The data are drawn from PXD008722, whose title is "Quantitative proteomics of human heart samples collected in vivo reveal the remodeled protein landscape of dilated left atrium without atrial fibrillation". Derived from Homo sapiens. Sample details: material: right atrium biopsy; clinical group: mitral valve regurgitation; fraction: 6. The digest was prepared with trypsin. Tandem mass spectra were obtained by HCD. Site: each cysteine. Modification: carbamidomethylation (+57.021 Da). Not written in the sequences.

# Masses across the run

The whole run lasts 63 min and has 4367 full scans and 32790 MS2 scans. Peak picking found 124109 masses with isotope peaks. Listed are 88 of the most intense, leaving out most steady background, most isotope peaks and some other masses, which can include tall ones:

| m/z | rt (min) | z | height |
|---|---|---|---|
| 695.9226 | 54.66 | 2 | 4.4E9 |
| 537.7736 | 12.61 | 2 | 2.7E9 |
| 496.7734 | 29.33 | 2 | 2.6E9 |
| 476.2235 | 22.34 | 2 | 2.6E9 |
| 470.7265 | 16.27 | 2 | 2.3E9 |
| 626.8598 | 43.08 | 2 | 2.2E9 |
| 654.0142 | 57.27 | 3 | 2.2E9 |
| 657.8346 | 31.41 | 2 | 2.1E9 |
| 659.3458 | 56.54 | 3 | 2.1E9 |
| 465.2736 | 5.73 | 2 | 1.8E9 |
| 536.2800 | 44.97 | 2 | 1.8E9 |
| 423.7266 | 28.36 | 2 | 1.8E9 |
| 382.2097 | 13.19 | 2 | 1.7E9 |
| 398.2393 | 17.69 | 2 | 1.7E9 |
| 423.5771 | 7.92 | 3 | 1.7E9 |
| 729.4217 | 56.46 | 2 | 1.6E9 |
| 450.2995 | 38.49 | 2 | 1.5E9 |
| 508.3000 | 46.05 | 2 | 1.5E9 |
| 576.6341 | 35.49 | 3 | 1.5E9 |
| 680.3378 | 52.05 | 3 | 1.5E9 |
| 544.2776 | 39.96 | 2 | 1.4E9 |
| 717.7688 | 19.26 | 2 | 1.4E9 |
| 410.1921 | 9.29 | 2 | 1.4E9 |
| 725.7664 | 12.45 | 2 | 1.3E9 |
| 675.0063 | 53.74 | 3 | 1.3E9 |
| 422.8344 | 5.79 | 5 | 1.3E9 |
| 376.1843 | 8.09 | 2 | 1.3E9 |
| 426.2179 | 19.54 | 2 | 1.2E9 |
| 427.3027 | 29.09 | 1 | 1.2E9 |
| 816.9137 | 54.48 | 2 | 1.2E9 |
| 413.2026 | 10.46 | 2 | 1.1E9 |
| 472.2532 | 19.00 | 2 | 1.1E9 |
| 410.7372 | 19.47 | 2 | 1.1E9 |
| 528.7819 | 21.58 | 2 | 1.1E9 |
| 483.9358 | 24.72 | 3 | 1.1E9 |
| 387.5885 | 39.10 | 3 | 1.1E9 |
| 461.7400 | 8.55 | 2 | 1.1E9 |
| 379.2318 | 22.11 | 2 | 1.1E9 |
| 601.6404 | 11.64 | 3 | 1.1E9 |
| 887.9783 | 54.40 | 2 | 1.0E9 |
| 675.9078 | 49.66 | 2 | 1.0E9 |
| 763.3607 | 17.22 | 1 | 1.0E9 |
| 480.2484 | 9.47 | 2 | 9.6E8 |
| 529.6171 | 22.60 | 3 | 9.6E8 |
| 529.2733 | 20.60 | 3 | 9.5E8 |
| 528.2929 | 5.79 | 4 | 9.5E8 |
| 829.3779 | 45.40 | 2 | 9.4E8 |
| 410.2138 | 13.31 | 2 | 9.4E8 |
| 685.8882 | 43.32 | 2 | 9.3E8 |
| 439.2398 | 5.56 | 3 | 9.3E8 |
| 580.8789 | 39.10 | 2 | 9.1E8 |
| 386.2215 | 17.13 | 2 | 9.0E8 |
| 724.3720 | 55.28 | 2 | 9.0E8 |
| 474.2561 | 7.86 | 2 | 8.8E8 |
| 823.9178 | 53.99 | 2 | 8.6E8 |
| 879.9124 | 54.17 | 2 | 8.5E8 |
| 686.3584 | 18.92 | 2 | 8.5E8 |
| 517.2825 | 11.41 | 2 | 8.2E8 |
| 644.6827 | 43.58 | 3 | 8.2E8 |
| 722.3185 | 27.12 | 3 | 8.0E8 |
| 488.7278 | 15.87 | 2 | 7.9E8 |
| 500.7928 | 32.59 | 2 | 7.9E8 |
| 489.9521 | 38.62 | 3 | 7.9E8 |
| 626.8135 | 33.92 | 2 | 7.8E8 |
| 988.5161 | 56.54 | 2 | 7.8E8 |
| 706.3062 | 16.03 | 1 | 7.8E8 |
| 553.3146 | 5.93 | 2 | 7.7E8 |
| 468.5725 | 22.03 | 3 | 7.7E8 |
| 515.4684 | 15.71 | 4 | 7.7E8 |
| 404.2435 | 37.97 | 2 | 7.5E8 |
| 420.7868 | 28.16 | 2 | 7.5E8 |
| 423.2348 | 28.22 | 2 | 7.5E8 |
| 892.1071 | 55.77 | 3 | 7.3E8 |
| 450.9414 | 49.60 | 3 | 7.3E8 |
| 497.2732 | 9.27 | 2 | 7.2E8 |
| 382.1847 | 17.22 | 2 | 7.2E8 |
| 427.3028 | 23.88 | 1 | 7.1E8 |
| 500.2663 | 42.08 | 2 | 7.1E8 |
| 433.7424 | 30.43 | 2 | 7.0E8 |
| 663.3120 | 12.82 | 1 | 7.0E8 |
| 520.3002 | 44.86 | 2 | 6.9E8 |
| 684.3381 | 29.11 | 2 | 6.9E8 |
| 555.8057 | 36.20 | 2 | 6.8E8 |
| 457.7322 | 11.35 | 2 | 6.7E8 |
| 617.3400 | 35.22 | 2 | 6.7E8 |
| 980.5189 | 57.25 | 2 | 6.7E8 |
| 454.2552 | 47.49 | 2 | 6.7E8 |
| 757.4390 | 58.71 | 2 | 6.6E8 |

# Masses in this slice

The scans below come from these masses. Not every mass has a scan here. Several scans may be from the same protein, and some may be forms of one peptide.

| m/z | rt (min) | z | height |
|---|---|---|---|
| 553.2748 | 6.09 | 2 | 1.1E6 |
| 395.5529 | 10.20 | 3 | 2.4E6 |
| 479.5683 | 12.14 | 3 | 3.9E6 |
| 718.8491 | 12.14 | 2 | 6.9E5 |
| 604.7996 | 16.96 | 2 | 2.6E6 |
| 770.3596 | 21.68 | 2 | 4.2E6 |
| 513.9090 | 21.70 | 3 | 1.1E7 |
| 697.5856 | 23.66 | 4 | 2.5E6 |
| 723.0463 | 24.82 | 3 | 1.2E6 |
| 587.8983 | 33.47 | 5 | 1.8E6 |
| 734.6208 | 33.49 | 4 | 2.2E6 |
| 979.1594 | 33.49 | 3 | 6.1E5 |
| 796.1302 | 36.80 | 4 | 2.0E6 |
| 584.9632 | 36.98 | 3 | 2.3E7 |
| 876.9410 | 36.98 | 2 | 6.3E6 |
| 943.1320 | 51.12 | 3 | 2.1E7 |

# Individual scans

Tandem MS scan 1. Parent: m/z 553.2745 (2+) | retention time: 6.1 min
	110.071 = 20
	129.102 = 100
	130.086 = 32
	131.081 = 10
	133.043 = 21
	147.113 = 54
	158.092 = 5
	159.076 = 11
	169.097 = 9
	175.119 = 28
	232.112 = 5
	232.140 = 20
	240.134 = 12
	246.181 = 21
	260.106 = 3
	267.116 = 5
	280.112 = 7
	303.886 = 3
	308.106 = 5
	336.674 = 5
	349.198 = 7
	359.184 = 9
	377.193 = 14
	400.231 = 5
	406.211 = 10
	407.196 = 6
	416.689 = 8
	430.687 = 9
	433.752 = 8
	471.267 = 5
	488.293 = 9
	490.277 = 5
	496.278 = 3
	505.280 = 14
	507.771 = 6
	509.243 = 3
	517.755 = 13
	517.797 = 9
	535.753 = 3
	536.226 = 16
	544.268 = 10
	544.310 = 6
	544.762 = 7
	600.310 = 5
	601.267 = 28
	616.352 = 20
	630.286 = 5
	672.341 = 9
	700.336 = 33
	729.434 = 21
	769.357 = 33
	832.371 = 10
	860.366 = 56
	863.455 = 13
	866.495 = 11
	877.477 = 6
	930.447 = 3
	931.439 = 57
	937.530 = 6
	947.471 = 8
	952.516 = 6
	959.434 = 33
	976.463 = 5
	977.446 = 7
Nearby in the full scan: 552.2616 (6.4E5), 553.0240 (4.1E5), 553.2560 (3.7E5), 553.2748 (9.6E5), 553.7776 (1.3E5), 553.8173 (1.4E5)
Assigned peaks:
y1: 147.113
y2: 246.181
y3: 406.211
y4: 505.280
y8: 947.471
y9²⁺: 517.755
b2: 159.076
b6: 601.267
b7: 700.336
b8: 860.366
b8²⁺: 430.687
b9: 959.434
y1-H2O: 129.102
y1-NH3: 130.086
y8-NH3: 930.447
y9-NH3²⁺: 509.243
a2: 131.081
a7: 672.341
a8: 832.371
a9: 931.439
precursor-H2O²⁺: 544.268
precursor-NH3²⁺: 544.762
Imm-C(cam): 133.043
Peptide: ASGNRDVCVK
How sure: 0.99
Source protein: DnaJ homolog subfamily C member 13 (DNAJC13, O75165)

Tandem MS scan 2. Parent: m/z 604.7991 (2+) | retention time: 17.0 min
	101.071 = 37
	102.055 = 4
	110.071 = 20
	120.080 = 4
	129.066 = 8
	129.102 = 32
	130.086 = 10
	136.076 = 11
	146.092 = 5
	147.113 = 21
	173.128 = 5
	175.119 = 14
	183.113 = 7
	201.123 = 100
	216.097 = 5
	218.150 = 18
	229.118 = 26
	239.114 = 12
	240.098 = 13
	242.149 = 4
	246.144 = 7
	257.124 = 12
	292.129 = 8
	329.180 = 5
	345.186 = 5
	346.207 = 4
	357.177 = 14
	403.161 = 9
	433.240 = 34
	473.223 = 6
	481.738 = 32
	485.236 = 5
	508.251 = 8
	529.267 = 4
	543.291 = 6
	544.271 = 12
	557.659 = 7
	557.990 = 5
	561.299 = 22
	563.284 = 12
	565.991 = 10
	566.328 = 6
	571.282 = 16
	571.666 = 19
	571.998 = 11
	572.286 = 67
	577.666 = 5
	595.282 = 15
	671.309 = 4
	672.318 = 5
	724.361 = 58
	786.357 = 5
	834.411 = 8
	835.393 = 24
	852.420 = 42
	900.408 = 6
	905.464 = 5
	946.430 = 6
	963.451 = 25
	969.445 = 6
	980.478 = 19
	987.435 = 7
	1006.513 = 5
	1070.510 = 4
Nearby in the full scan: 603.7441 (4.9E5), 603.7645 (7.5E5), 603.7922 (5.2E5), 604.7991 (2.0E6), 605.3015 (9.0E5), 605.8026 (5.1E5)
Assigned peaks:
y1: 147.113
y2: 218.150
y3: 346.207
y4: 433.240
y5: 561.299
y6: 724.361
y7: 852.420
y8: 980.478
b2: 229.118
b3: 357.177
b4: 485.236
y1-H2O: 129.102
y1-NH3: 130.086
y5-H2O: 543.291
y5-NH3: 544.271
y7-H2O: 834.411
y7-NH3: 835.393
y8-NH3: 963.451
y8-H2O²⁺: 481.738
a2: 201.123
a3: 329.180
internal-QS: 216.097
internal-LQ: 242.149
internal-QQ: 257.124
internal-QY: 292.129
Imm-Q: 101.071
Imm-Y: 136.076
Peptide: DLQQYQSQAK
How sure: 0.99
Source protein: Vesicle-trafficking protein SEC22b (SEC22B, O75396)

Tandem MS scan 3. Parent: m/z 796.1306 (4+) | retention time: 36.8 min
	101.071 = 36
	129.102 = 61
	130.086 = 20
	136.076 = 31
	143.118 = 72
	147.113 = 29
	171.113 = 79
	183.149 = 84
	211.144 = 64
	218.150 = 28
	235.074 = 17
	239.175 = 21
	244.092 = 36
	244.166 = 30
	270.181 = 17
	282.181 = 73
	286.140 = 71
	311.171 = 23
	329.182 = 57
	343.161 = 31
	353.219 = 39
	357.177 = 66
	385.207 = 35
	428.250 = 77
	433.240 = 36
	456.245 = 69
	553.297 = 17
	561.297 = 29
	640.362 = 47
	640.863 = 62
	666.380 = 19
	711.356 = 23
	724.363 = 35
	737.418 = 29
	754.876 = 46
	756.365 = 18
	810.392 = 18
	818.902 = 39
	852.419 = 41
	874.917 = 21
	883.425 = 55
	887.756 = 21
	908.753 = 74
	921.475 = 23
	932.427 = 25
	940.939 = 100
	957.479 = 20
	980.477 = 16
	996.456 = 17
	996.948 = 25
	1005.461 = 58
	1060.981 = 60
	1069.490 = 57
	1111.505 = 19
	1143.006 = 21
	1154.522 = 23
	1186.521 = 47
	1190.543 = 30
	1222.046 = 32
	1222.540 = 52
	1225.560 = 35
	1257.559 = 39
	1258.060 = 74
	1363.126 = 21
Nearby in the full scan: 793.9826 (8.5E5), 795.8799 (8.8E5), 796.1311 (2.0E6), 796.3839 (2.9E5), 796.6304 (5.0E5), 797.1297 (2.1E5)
Assigned peaks:
y1: 147.113
y2: 218.150
y4: 433.240
y5: 561.297
y6: 724.363
y7: 852.419
y8: 980.477
y12²⁺: 711.356
y13²⁺: 754.876
y14²⁺: 818.902
y15²⁺: 883.425
y16²⁺: 940.939
y17²⁺: 1005.461
y18²⁺: 1069.490
y19²⁺: 1143.006
y20²⁺: 1186.521
y21²⁺: 1222.046
y22²⁺: 1257.559
y24³⁺: 908.753
b2: 171.113
b3: 286.140
b4: 343.161
b5: 456.245
b6: 553.297
b7: 666.380
b8: 737.418
y1-H2O: 129.102
y1-NH3: 130.086
y3-NH3: 329.182
y14-NH3²⁺: 810.392
y15-NH3²⁺: 874.917
y16-NH3²⁺: 932.427
y17-H2O²⁺: 996.456
y17-NH3²⁺: 996.948
y18-NH3²⁺: 1060.981
y20-CH4SO²⁺: 1154.522
y22-CH4SO²⁺: 1225.560
a2: 143.118
a5: 428.250
internal-LP-CO: 183.149
internal-LP: 211.144
internal-SM(ox): 235.074
internal-ADG: 244.092
internal-PLA: 282.181
internal-PLAA: 353.219
internal-DLQ: 357.177
Imm-Q: 101.071
Imm-Y: 136.076
y21²⁺ M+1: 1222.540
y22²⁺ M+1: 1258.060
Peptide: VADGLPLAASM(ox)QEDEQSGRDLQQYQSQAK with an M+2 precursor
How sure: 0.99
Source protein: Vesicle-trafficking protein SEC22b (SEC22B, O75396)

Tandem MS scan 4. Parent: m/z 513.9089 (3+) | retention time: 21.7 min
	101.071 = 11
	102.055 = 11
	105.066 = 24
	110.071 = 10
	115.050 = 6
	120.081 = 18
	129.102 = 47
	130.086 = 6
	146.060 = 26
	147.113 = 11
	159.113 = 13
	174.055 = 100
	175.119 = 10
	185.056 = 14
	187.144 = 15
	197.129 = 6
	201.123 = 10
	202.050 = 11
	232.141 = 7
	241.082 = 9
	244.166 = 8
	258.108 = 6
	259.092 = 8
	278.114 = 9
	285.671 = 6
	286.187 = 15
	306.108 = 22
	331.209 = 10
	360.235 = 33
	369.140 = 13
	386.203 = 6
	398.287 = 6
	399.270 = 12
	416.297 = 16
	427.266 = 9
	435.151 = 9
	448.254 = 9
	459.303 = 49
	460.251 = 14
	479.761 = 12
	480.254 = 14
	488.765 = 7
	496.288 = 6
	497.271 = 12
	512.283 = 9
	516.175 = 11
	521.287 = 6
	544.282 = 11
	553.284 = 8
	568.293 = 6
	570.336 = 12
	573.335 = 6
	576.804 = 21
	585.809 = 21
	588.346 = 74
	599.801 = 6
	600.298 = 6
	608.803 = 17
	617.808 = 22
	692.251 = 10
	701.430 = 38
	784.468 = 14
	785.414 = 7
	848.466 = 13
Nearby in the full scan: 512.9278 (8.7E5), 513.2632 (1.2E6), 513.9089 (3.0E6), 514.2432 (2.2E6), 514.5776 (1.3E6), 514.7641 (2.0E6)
Assigned peaks:
y1: 147.113
y3: 360.235
y4: 459.303
y5: 588.346
y6: 701.430
y7: 848.466
y8²⁺: 488.765
y9²⁺: 553.284
y10²⁺: 617.808
b2: 306.108
b3: 435.151
b5: 692.251
y1-H2O: 129.102
y1-NH3: 130.086
y2-NH3: 286.187
y5-H2O: 570.336
y5-H2O²⁺: 285.671
y7-CH4SO: 784.468
y8-H2O²⁺: 479.761
y8-NH3²⁺: 480.254
y9-CH4SO²⁺: 521.287
y9-H2O²⁺: 544.282
y10-CH4SO²⁺: 585.809
y10-H2O²⁺: 608.803
a2: 278.114
Imm-Q: 101.071
Imm-E: 102.055
Peptide: SW(diox)EEQM(ox)IEVGRK
How sure: 0.90
Source protein: Transcription factor A, mitochondrial (TFAM, Q00059)

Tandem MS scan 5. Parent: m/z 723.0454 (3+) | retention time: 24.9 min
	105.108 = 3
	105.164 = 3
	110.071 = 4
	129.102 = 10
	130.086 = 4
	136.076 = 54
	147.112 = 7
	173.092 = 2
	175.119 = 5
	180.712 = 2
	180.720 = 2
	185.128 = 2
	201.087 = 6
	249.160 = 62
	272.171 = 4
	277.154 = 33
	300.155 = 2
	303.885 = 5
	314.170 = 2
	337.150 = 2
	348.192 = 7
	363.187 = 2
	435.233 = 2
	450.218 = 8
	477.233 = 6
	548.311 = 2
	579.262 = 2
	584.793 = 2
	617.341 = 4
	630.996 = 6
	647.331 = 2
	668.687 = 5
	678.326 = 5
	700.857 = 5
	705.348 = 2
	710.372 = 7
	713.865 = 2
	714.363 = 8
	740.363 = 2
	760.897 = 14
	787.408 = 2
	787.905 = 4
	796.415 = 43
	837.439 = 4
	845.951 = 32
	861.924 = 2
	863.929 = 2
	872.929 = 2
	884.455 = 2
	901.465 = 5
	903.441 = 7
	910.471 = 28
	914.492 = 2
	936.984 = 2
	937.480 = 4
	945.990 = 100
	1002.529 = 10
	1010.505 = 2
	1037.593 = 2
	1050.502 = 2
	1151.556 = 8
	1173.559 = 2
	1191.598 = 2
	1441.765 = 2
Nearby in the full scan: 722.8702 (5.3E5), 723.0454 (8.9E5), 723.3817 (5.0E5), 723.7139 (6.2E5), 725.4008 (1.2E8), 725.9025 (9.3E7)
Assigned peaks:
y1: 147.112
y3: 363.187
y4: 450.218
y5: 579.262
y6: 678.326
y11²⁺: 617.341
y13²⁺: 710.372
y14²⁺: 760.897
y15²⁺: 796.415
y16²⁺: 845.951
y17²⁺: 910.471
y18²⁺: 945.990
y18³⁺: 630.996
y19²⁺: 1002.529
y19³⁺: 668.687
b2: 277.154
b3: 348.192
b4: 477.233
y1-H2O: 129.102
y1-NH3: 130.086
y3-H2O²⁺: 173.092
y15-NH3²⁺: 787.905
y16-NH3²⁺: 837.439
y17-H2O²⁺: 901.465
y18-H2O²⁺: 936.984
b18-H2O²⁺: 937.480
a2: 249.160
internal-LA: 185.128
internal-AE: 201.087
internal-AEV: 300.155
internal-LAE: 314.170
Imm-Y: 136.076
Peptide: YLAEVATGEKRATVVESSEK
How sure: 0.99
Source protein: 14-3-3 protein gamma (YWHAG, P61981)

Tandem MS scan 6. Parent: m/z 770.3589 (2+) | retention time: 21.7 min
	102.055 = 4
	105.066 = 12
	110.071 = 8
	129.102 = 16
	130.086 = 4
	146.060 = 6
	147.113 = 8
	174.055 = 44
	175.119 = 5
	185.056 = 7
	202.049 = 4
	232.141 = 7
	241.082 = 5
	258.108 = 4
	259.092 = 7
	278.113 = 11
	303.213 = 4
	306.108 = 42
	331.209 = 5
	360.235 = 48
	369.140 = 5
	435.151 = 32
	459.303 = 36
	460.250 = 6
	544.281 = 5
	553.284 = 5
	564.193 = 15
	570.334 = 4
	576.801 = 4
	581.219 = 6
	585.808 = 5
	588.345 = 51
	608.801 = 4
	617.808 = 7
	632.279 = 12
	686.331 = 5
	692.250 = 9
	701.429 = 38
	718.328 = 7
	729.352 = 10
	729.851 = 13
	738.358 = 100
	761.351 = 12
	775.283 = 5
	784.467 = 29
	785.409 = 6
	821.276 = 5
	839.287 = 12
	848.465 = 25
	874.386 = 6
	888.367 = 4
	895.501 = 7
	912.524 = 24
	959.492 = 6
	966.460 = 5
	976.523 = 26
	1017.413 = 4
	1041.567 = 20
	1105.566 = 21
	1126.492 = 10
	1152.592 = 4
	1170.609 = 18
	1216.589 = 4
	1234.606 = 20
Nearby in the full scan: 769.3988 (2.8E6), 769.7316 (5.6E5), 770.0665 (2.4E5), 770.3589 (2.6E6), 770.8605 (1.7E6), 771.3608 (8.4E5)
Same neutral mass as scan 4, at another charge and at about the same time. The peaks in common include scan 4's y1, y3, y4, y5, y6, y7, y9²⁺ and y10²⁺.
Assigned peaks:
y1: 147.113
y2: 303.213
y3: 360.235
y4: 459.303
y5: 588.345
y6: 701.429
y7: 848.465
y8: 976.523
y9: 1105.566
y9²⁺: 553.284
y10: 1234.606
y10²⁺: 617.808
b2: 306.108
b3: 435.151
b4: 564.193
b5: 692.250
b6: 839.287
y1-H2O: 129.102
y1-NH3: 130.086
y5-H2O: 570.334
y7-CH4SO: 784.467
y8-CH4SO: 912.524
y8-NH3: 959.492
y9-CH4SO: 1041.567
y9-H2O²⁺: 544.281
y10-CH4SO: 1170.609
y10-H2O: 1216.589
y10-CH4SO²⁺: 585.808
y10-H2O²⁺: 608.801
y11-NH3²⁺: 718.328
b6-CH4SO: 775.283
b6-H2O: 821.276
b7-CH4SO: 888.367
b8-CH4SO: 1017.413
a2: 278.113
precursor-CH4SO²⁺: 738.358
precursor-H2O²⁺: 761.351
internal-EE-H2O: 241.082
internal-EQ: 258.108
internal-EE: 259.092
Imm-E: 102.055
Peptide: SW(diox)EEQM(ox)IEVGRK
How sure: 0.90
Source protein: Transcription factor A, mitochondrial (TFAM, Q00059)

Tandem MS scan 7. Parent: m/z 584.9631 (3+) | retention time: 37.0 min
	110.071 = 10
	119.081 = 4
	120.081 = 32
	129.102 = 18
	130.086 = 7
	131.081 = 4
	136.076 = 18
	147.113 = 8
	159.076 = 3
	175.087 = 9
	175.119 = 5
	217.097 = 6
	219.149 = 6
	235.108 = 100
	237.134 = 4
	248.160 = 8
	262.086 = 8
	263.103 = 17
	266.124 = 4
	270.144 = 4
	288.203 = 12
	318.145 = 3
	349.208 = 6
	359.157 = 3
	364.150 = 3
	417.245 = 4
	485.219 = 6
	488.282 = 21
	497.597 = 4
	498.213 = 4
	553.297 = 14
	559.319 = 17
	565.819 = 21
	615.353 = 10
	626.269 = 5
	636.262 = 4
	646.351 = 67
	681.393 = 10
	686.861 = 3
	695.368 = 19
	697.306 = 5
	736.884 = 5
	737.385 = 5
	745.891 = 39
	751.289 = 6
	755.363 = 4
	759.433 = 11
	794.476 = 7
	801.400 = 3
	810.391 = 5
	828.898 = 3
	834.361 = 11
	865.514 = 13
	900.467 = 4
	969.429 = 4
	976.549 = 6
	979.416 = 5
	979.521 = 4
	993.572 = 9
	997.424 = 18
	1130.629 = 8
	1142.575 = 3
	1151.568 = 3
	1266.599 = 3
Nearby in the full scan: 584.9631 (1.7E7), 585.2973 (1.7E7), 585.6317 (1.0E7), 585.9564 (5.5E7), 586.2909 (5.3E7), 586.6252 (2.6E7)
Assigned peaks:
y1: 147.113
y2: 248.160
y3: 349.208
y5: 553.297
y6: 681.393
y7: 794.476
y8: 865.514
y9: 993.572
y10: 1130.629
y10²⁺: 565.819
y11²⁺: 615.353
y12²⁺: 695.368
y13²⁺: 745.891
y13³⁺: 497.597
b2: 263.103
b3: 364.150
y1-H2O: 129.102
y1-NH3: 130.086
y9-NH3: 976.549
y9-H2O²⁺: 488.282
y12-NH3²⁺: 686.861
y13-H2O²⁺: 736.884
y13-NH3²⁺: 737.385
a2: 235.108
internal-VH: 237.134
internal-TC: 262.086
internal-HQ: 266.124
internal-TCVH: 498.213
Imm-H: 110.071
Imm-F: 120.081
Peptide: DFTCVHQALKGFTTK
How sure: 0.99
Source protein: Plasma protease C1 inhibitor (SERPING1, P05155)

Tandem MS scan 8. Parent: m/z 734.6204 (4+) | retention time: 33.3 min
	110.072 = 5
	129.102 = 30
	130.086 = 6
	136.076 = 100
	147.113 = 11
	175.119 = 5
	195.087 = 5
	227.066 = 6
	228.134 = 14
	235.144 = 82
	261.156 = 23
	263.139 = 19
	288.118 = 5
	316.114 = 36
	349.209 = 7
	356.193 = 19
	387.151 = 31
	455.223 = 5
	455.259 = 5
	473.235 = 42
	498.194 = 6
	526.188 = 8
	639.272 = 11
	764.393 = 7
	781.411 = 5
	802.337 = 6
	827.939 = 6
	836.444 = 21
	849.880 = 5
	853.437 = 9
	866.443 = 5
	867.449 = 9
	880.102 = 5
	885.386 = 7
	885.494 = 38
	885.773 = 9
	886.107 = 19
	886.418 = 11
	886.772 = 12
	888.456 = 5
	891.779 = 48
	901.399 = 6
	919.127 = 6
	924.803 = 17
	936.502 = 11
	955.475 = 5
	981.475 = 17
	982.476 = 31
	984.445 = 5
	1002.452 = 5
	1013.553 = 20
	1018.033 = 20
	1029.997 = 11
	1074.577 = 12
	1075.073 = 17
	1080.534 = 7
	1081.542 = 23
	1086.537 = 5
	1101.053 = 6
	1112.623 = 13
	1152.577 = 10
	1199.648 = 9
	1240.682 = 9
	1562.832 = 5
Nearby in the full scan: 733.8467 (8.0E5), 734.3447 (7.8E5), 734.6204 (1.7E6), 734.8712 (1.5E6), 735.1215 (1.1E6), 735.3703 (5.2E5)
Assigned peaks:
y1: 147.113
y2: 261.156
y4: 473.235
y6: 764.393
y14²⁺: 836.444
y16²⁺: 936.502
y17²⁺: 1018.033
y18²⁺: 1074.577
y20³⁺: 781.411
y22³⁺: 853.437
y23³⁺: 891.779
y24³⁺: 924.803
b2: 263.139
b8: 901.399
b18²⁺: 1029.997
b19²⁺: 1086.537
y1-H2O: 129.102
y1-NH3: 130.086
y4-H2O: 455.223
a2: 235.144
internal-GH: 195.087
internal-NI: 228.134
Imm-H: 110.072
Imm-Y: 136.076
y18²⁺ M+1: 1075.073
Peptide: YVDSEGHLYTVPIREQGNIYKPN(deam)NK
How sure: 0.95
Source protein: Caveolin-1 (CAV1, Q03135)

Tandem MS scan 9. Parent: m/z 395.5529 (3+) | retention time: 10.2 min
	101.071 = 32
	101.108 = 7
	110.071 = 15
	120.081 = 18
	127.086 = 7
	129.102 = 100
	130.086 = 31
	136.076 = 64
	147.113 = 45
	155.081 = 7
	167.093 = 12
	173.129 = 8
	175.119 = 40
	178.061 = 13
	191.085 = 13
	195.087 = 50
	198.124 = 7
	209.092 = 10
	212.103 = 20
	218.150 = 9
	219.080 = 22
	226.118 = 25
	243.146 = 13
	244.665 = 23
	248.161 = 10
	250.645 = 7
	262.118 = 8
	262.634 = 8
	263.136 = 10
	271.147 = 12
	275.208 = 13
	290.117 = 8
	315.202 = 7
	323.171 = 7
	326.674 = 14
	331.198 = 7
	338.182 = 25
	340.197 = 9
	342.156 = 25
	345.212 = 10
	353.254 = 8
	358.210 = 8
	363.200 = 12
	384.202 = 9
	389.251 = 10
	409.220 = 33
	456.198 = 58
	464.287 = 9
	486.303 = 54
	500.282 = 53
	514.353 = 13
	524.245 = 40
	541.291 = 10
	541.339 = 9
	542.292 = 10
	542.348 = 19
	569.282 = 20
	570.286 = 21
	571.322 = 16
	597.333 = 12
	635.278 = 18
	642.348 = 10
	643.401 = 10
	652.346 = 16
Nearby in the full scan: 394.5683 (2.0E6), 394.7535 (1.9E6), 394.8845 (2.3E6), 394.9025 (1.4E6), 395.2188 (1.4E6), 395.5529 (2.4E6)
Assigned peaks:
y1: 175.119
y2: 338.182
y3: 409.220
y4: 524.245
b2²⁺: 129.102
y5-NH3: 635.278
b3-NH3: 353.254
a1: 101.108
Imm-Q: 101.071
Imm-Y: 136.076
Peptide: KKIYQDAYR
How sure: 0.99
Source protein: Transcription factor A, mitochondrial (TFAM, Q00059)

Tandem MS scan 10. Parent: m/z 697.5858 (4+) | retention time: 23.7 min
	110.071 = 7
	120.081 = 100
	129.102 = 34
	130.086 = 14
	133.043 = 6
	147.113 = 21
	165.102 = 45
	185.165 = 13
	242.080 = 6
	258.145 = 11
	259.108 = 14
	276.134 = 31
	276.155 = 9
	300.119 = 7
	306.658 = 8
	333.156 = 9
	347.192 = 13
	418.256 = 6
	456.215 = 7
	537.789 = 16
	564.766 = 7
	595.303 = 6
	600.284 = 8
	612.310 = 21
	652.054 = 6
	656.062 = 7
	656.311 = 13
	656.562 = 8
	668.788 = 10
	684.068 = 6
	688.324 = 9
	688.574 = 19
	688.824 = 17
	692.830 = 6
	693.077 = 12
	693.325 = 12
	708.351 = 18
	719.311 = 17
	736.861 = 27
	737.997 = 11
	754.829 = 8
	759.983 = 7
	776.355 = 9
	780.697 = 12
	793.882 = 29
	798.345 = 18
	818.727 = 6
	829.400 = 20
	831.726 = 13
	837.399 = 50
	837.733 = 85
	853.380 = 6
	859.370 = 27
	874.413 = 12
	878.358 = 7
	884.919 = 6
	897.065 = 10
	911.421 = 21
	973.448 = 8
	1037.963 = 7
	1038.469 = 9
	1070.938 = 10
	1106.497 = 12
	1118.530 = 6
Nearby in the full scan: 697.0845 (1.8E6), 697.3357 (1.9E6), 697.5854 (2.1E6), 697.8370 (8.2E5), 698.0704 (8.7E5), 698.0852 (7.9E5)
Assigned peaks:
y1: 147.113
y2: 276.155
y3: 347.192
y9²⁺: 537.789
y10²⁺: 595.303
y12²⁺: 708.351
y13²⁺: 736.861
y14²⁺: 793.882
y15²⁺: 829.400
y17²⁺: 973.448
y18²⁺: 1037.963
y19²⁺: 1106.497
y19³⁺: 737.997
y20³⁺: 780.697
b2: 276.134
b3: 333.156
b9²⁺: 564.766
b10²⁺: 600.284
b22³⁺: 837.399
y1-H2O: 129.102
y1-NH3: 130.086
y2-H2O: 258.145
y16-NH3²⁺: 884.919
b2-NH3: 259.108
precursor-NH3⁴⁺: 692.830
Imm-H: 110.071
Imm-F: 120.081
Imm-C(cam): 133.043
precursor-NH3⁴⁺ M+1: 693.077
precursor-NH3⁴⁺ M+2: 693.325
b22³⁺ M+1: 837.733
y18²⁺ M+1: 1038.469
Peptide: FQGIKHECQANGPEDLNRACIAEK with an M+2 precursor
How sure: 0.99
Source protein: Destrin (DSTN, P60981)

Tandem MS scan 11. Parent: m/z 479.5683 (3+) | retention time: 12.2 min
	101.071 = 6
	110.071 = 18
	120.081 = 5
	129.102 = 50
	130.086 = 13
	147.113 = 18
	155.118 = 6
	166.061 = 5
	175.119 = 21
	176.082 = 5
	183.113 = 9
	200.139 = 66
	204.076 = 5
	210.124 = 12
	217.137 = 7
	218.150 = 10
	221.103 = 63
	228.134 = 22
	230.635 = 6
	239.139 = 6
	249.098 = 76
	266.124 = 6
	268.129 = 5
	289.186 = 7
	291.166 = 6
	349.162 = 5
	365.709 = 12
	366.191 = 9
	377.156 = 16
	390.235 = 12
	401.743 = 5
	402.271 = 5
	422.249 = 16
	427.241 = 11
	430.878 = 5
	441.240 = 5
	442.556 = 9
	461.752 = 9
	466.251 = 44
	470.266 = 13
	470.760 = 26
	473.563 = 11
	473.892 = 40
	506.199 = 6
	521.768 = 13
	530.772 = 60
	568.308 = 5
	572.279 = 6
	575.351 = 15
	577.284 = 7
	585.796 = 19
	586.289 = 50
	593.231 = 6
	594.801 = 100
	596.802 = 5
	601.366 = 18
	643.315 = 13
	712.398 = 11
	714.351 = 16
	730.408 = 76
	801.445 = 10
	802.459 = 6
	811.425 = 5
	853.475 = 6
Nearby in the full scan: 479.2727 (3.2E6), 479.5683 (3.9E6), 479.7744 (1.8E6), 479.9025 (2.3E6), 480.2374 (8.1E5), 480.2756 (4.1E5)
Assigned peaks:
y1: 175.119
y3²⁺: 230.635
y6²⁺: 366.191
y8²⁺: 466.251
y9²⁺: 530.772
y10²⁺: 594.801
y11³⁺: 442.556
b2: 249.098
b3: 377.156
b4: 506.199
b5: 593.231
y4-NH3: 572.279
y5-NH3: 643.315
y6-NH3: 714.351
y9-H2O²⁺: 521.768
y10-H2O²⁺: 585.796
y10-NH3²⁺: 586.289
a2: 221.103
a3: 349.162
precursor-H2O³⁺: 473.563
precursor-NH3³⁺: 473.892
internal-HQ: 266.124
Imm-Q: 101.071
Imm-H: 110.071
Peptide: (pyro)-QHQESLAAERER
How sure: 0.99
Source protein: FH1/FH2 domain-containing protein 3 (FHOD3, Q2V2M9)

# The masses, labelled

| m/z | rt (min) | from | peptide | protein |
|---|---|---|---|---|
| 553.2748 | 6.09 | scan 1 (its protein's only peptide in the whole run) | ASGNRDVCVK | DNAJC13 (rests on one peptide) |
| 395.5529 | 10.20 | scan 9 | KKIYQDAYR | TFAM |
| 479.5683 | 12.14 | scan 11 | (pyro)-QHQESLAAERER | FHOD3 |
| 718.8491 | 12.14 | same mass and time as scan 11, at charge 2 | (pyro)-QHQESLAAERER | FHOD3 |
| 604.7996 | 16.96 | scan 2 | DLQQYQSQAK | SEC22B |
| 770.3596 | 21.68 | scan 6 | SW(diox)EEQM(ox)IEVGRK | TFAM |
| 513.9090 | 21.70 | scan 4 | SW(diox)EEQM(ox)IEVGRK | TFAM |
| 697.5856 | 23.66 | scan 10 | FQGIKHECQANGPEDLNRACIAEK with an M+2 precursor | DSTN |
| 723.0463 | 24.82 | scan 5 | YLAEVATGEKRATVVESSEK | YWHAG |
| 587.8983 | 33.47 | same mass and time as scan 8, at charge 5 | YVDSEGHLYTVPIREQGNIYKPN(deam)NK | CAV1 |
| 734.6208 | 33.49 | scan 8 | YVDSEGHLYTVPIREQGNIYKPN(deam)NK | CAV1 |
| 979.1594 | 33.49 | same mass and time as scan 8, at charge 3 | YVDSEGHLYTVPIREQGNIYKPN(deam)NK | CAV1 |
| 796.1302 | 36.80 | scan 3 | VADGLPLAASM(ox)QEDEQSGRDLQQYQSQAK with an M+2 precursor | SEC22B |
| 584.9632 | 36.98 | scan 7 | DFTCVHQALKGFTTK | SERPING1 |
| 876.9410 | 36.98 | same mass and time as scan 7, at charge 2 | DFTCVHQALKGFTTK | SERPING1 |
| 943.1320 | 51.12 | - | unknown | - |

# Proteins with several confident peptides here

- Scans 2 and 3: 2 peptides of Vesicle-trafficking protein SEC22b (SEC22B, O75396). These scans cover residues 10-38 of its 215 residues.
- Scans 4, 6 and 9: 2 peptides of Transcription factor A, mitochondrial (TFAM, Q00059). These scans cover residues 96-104 and 217-228 of its 246 residues.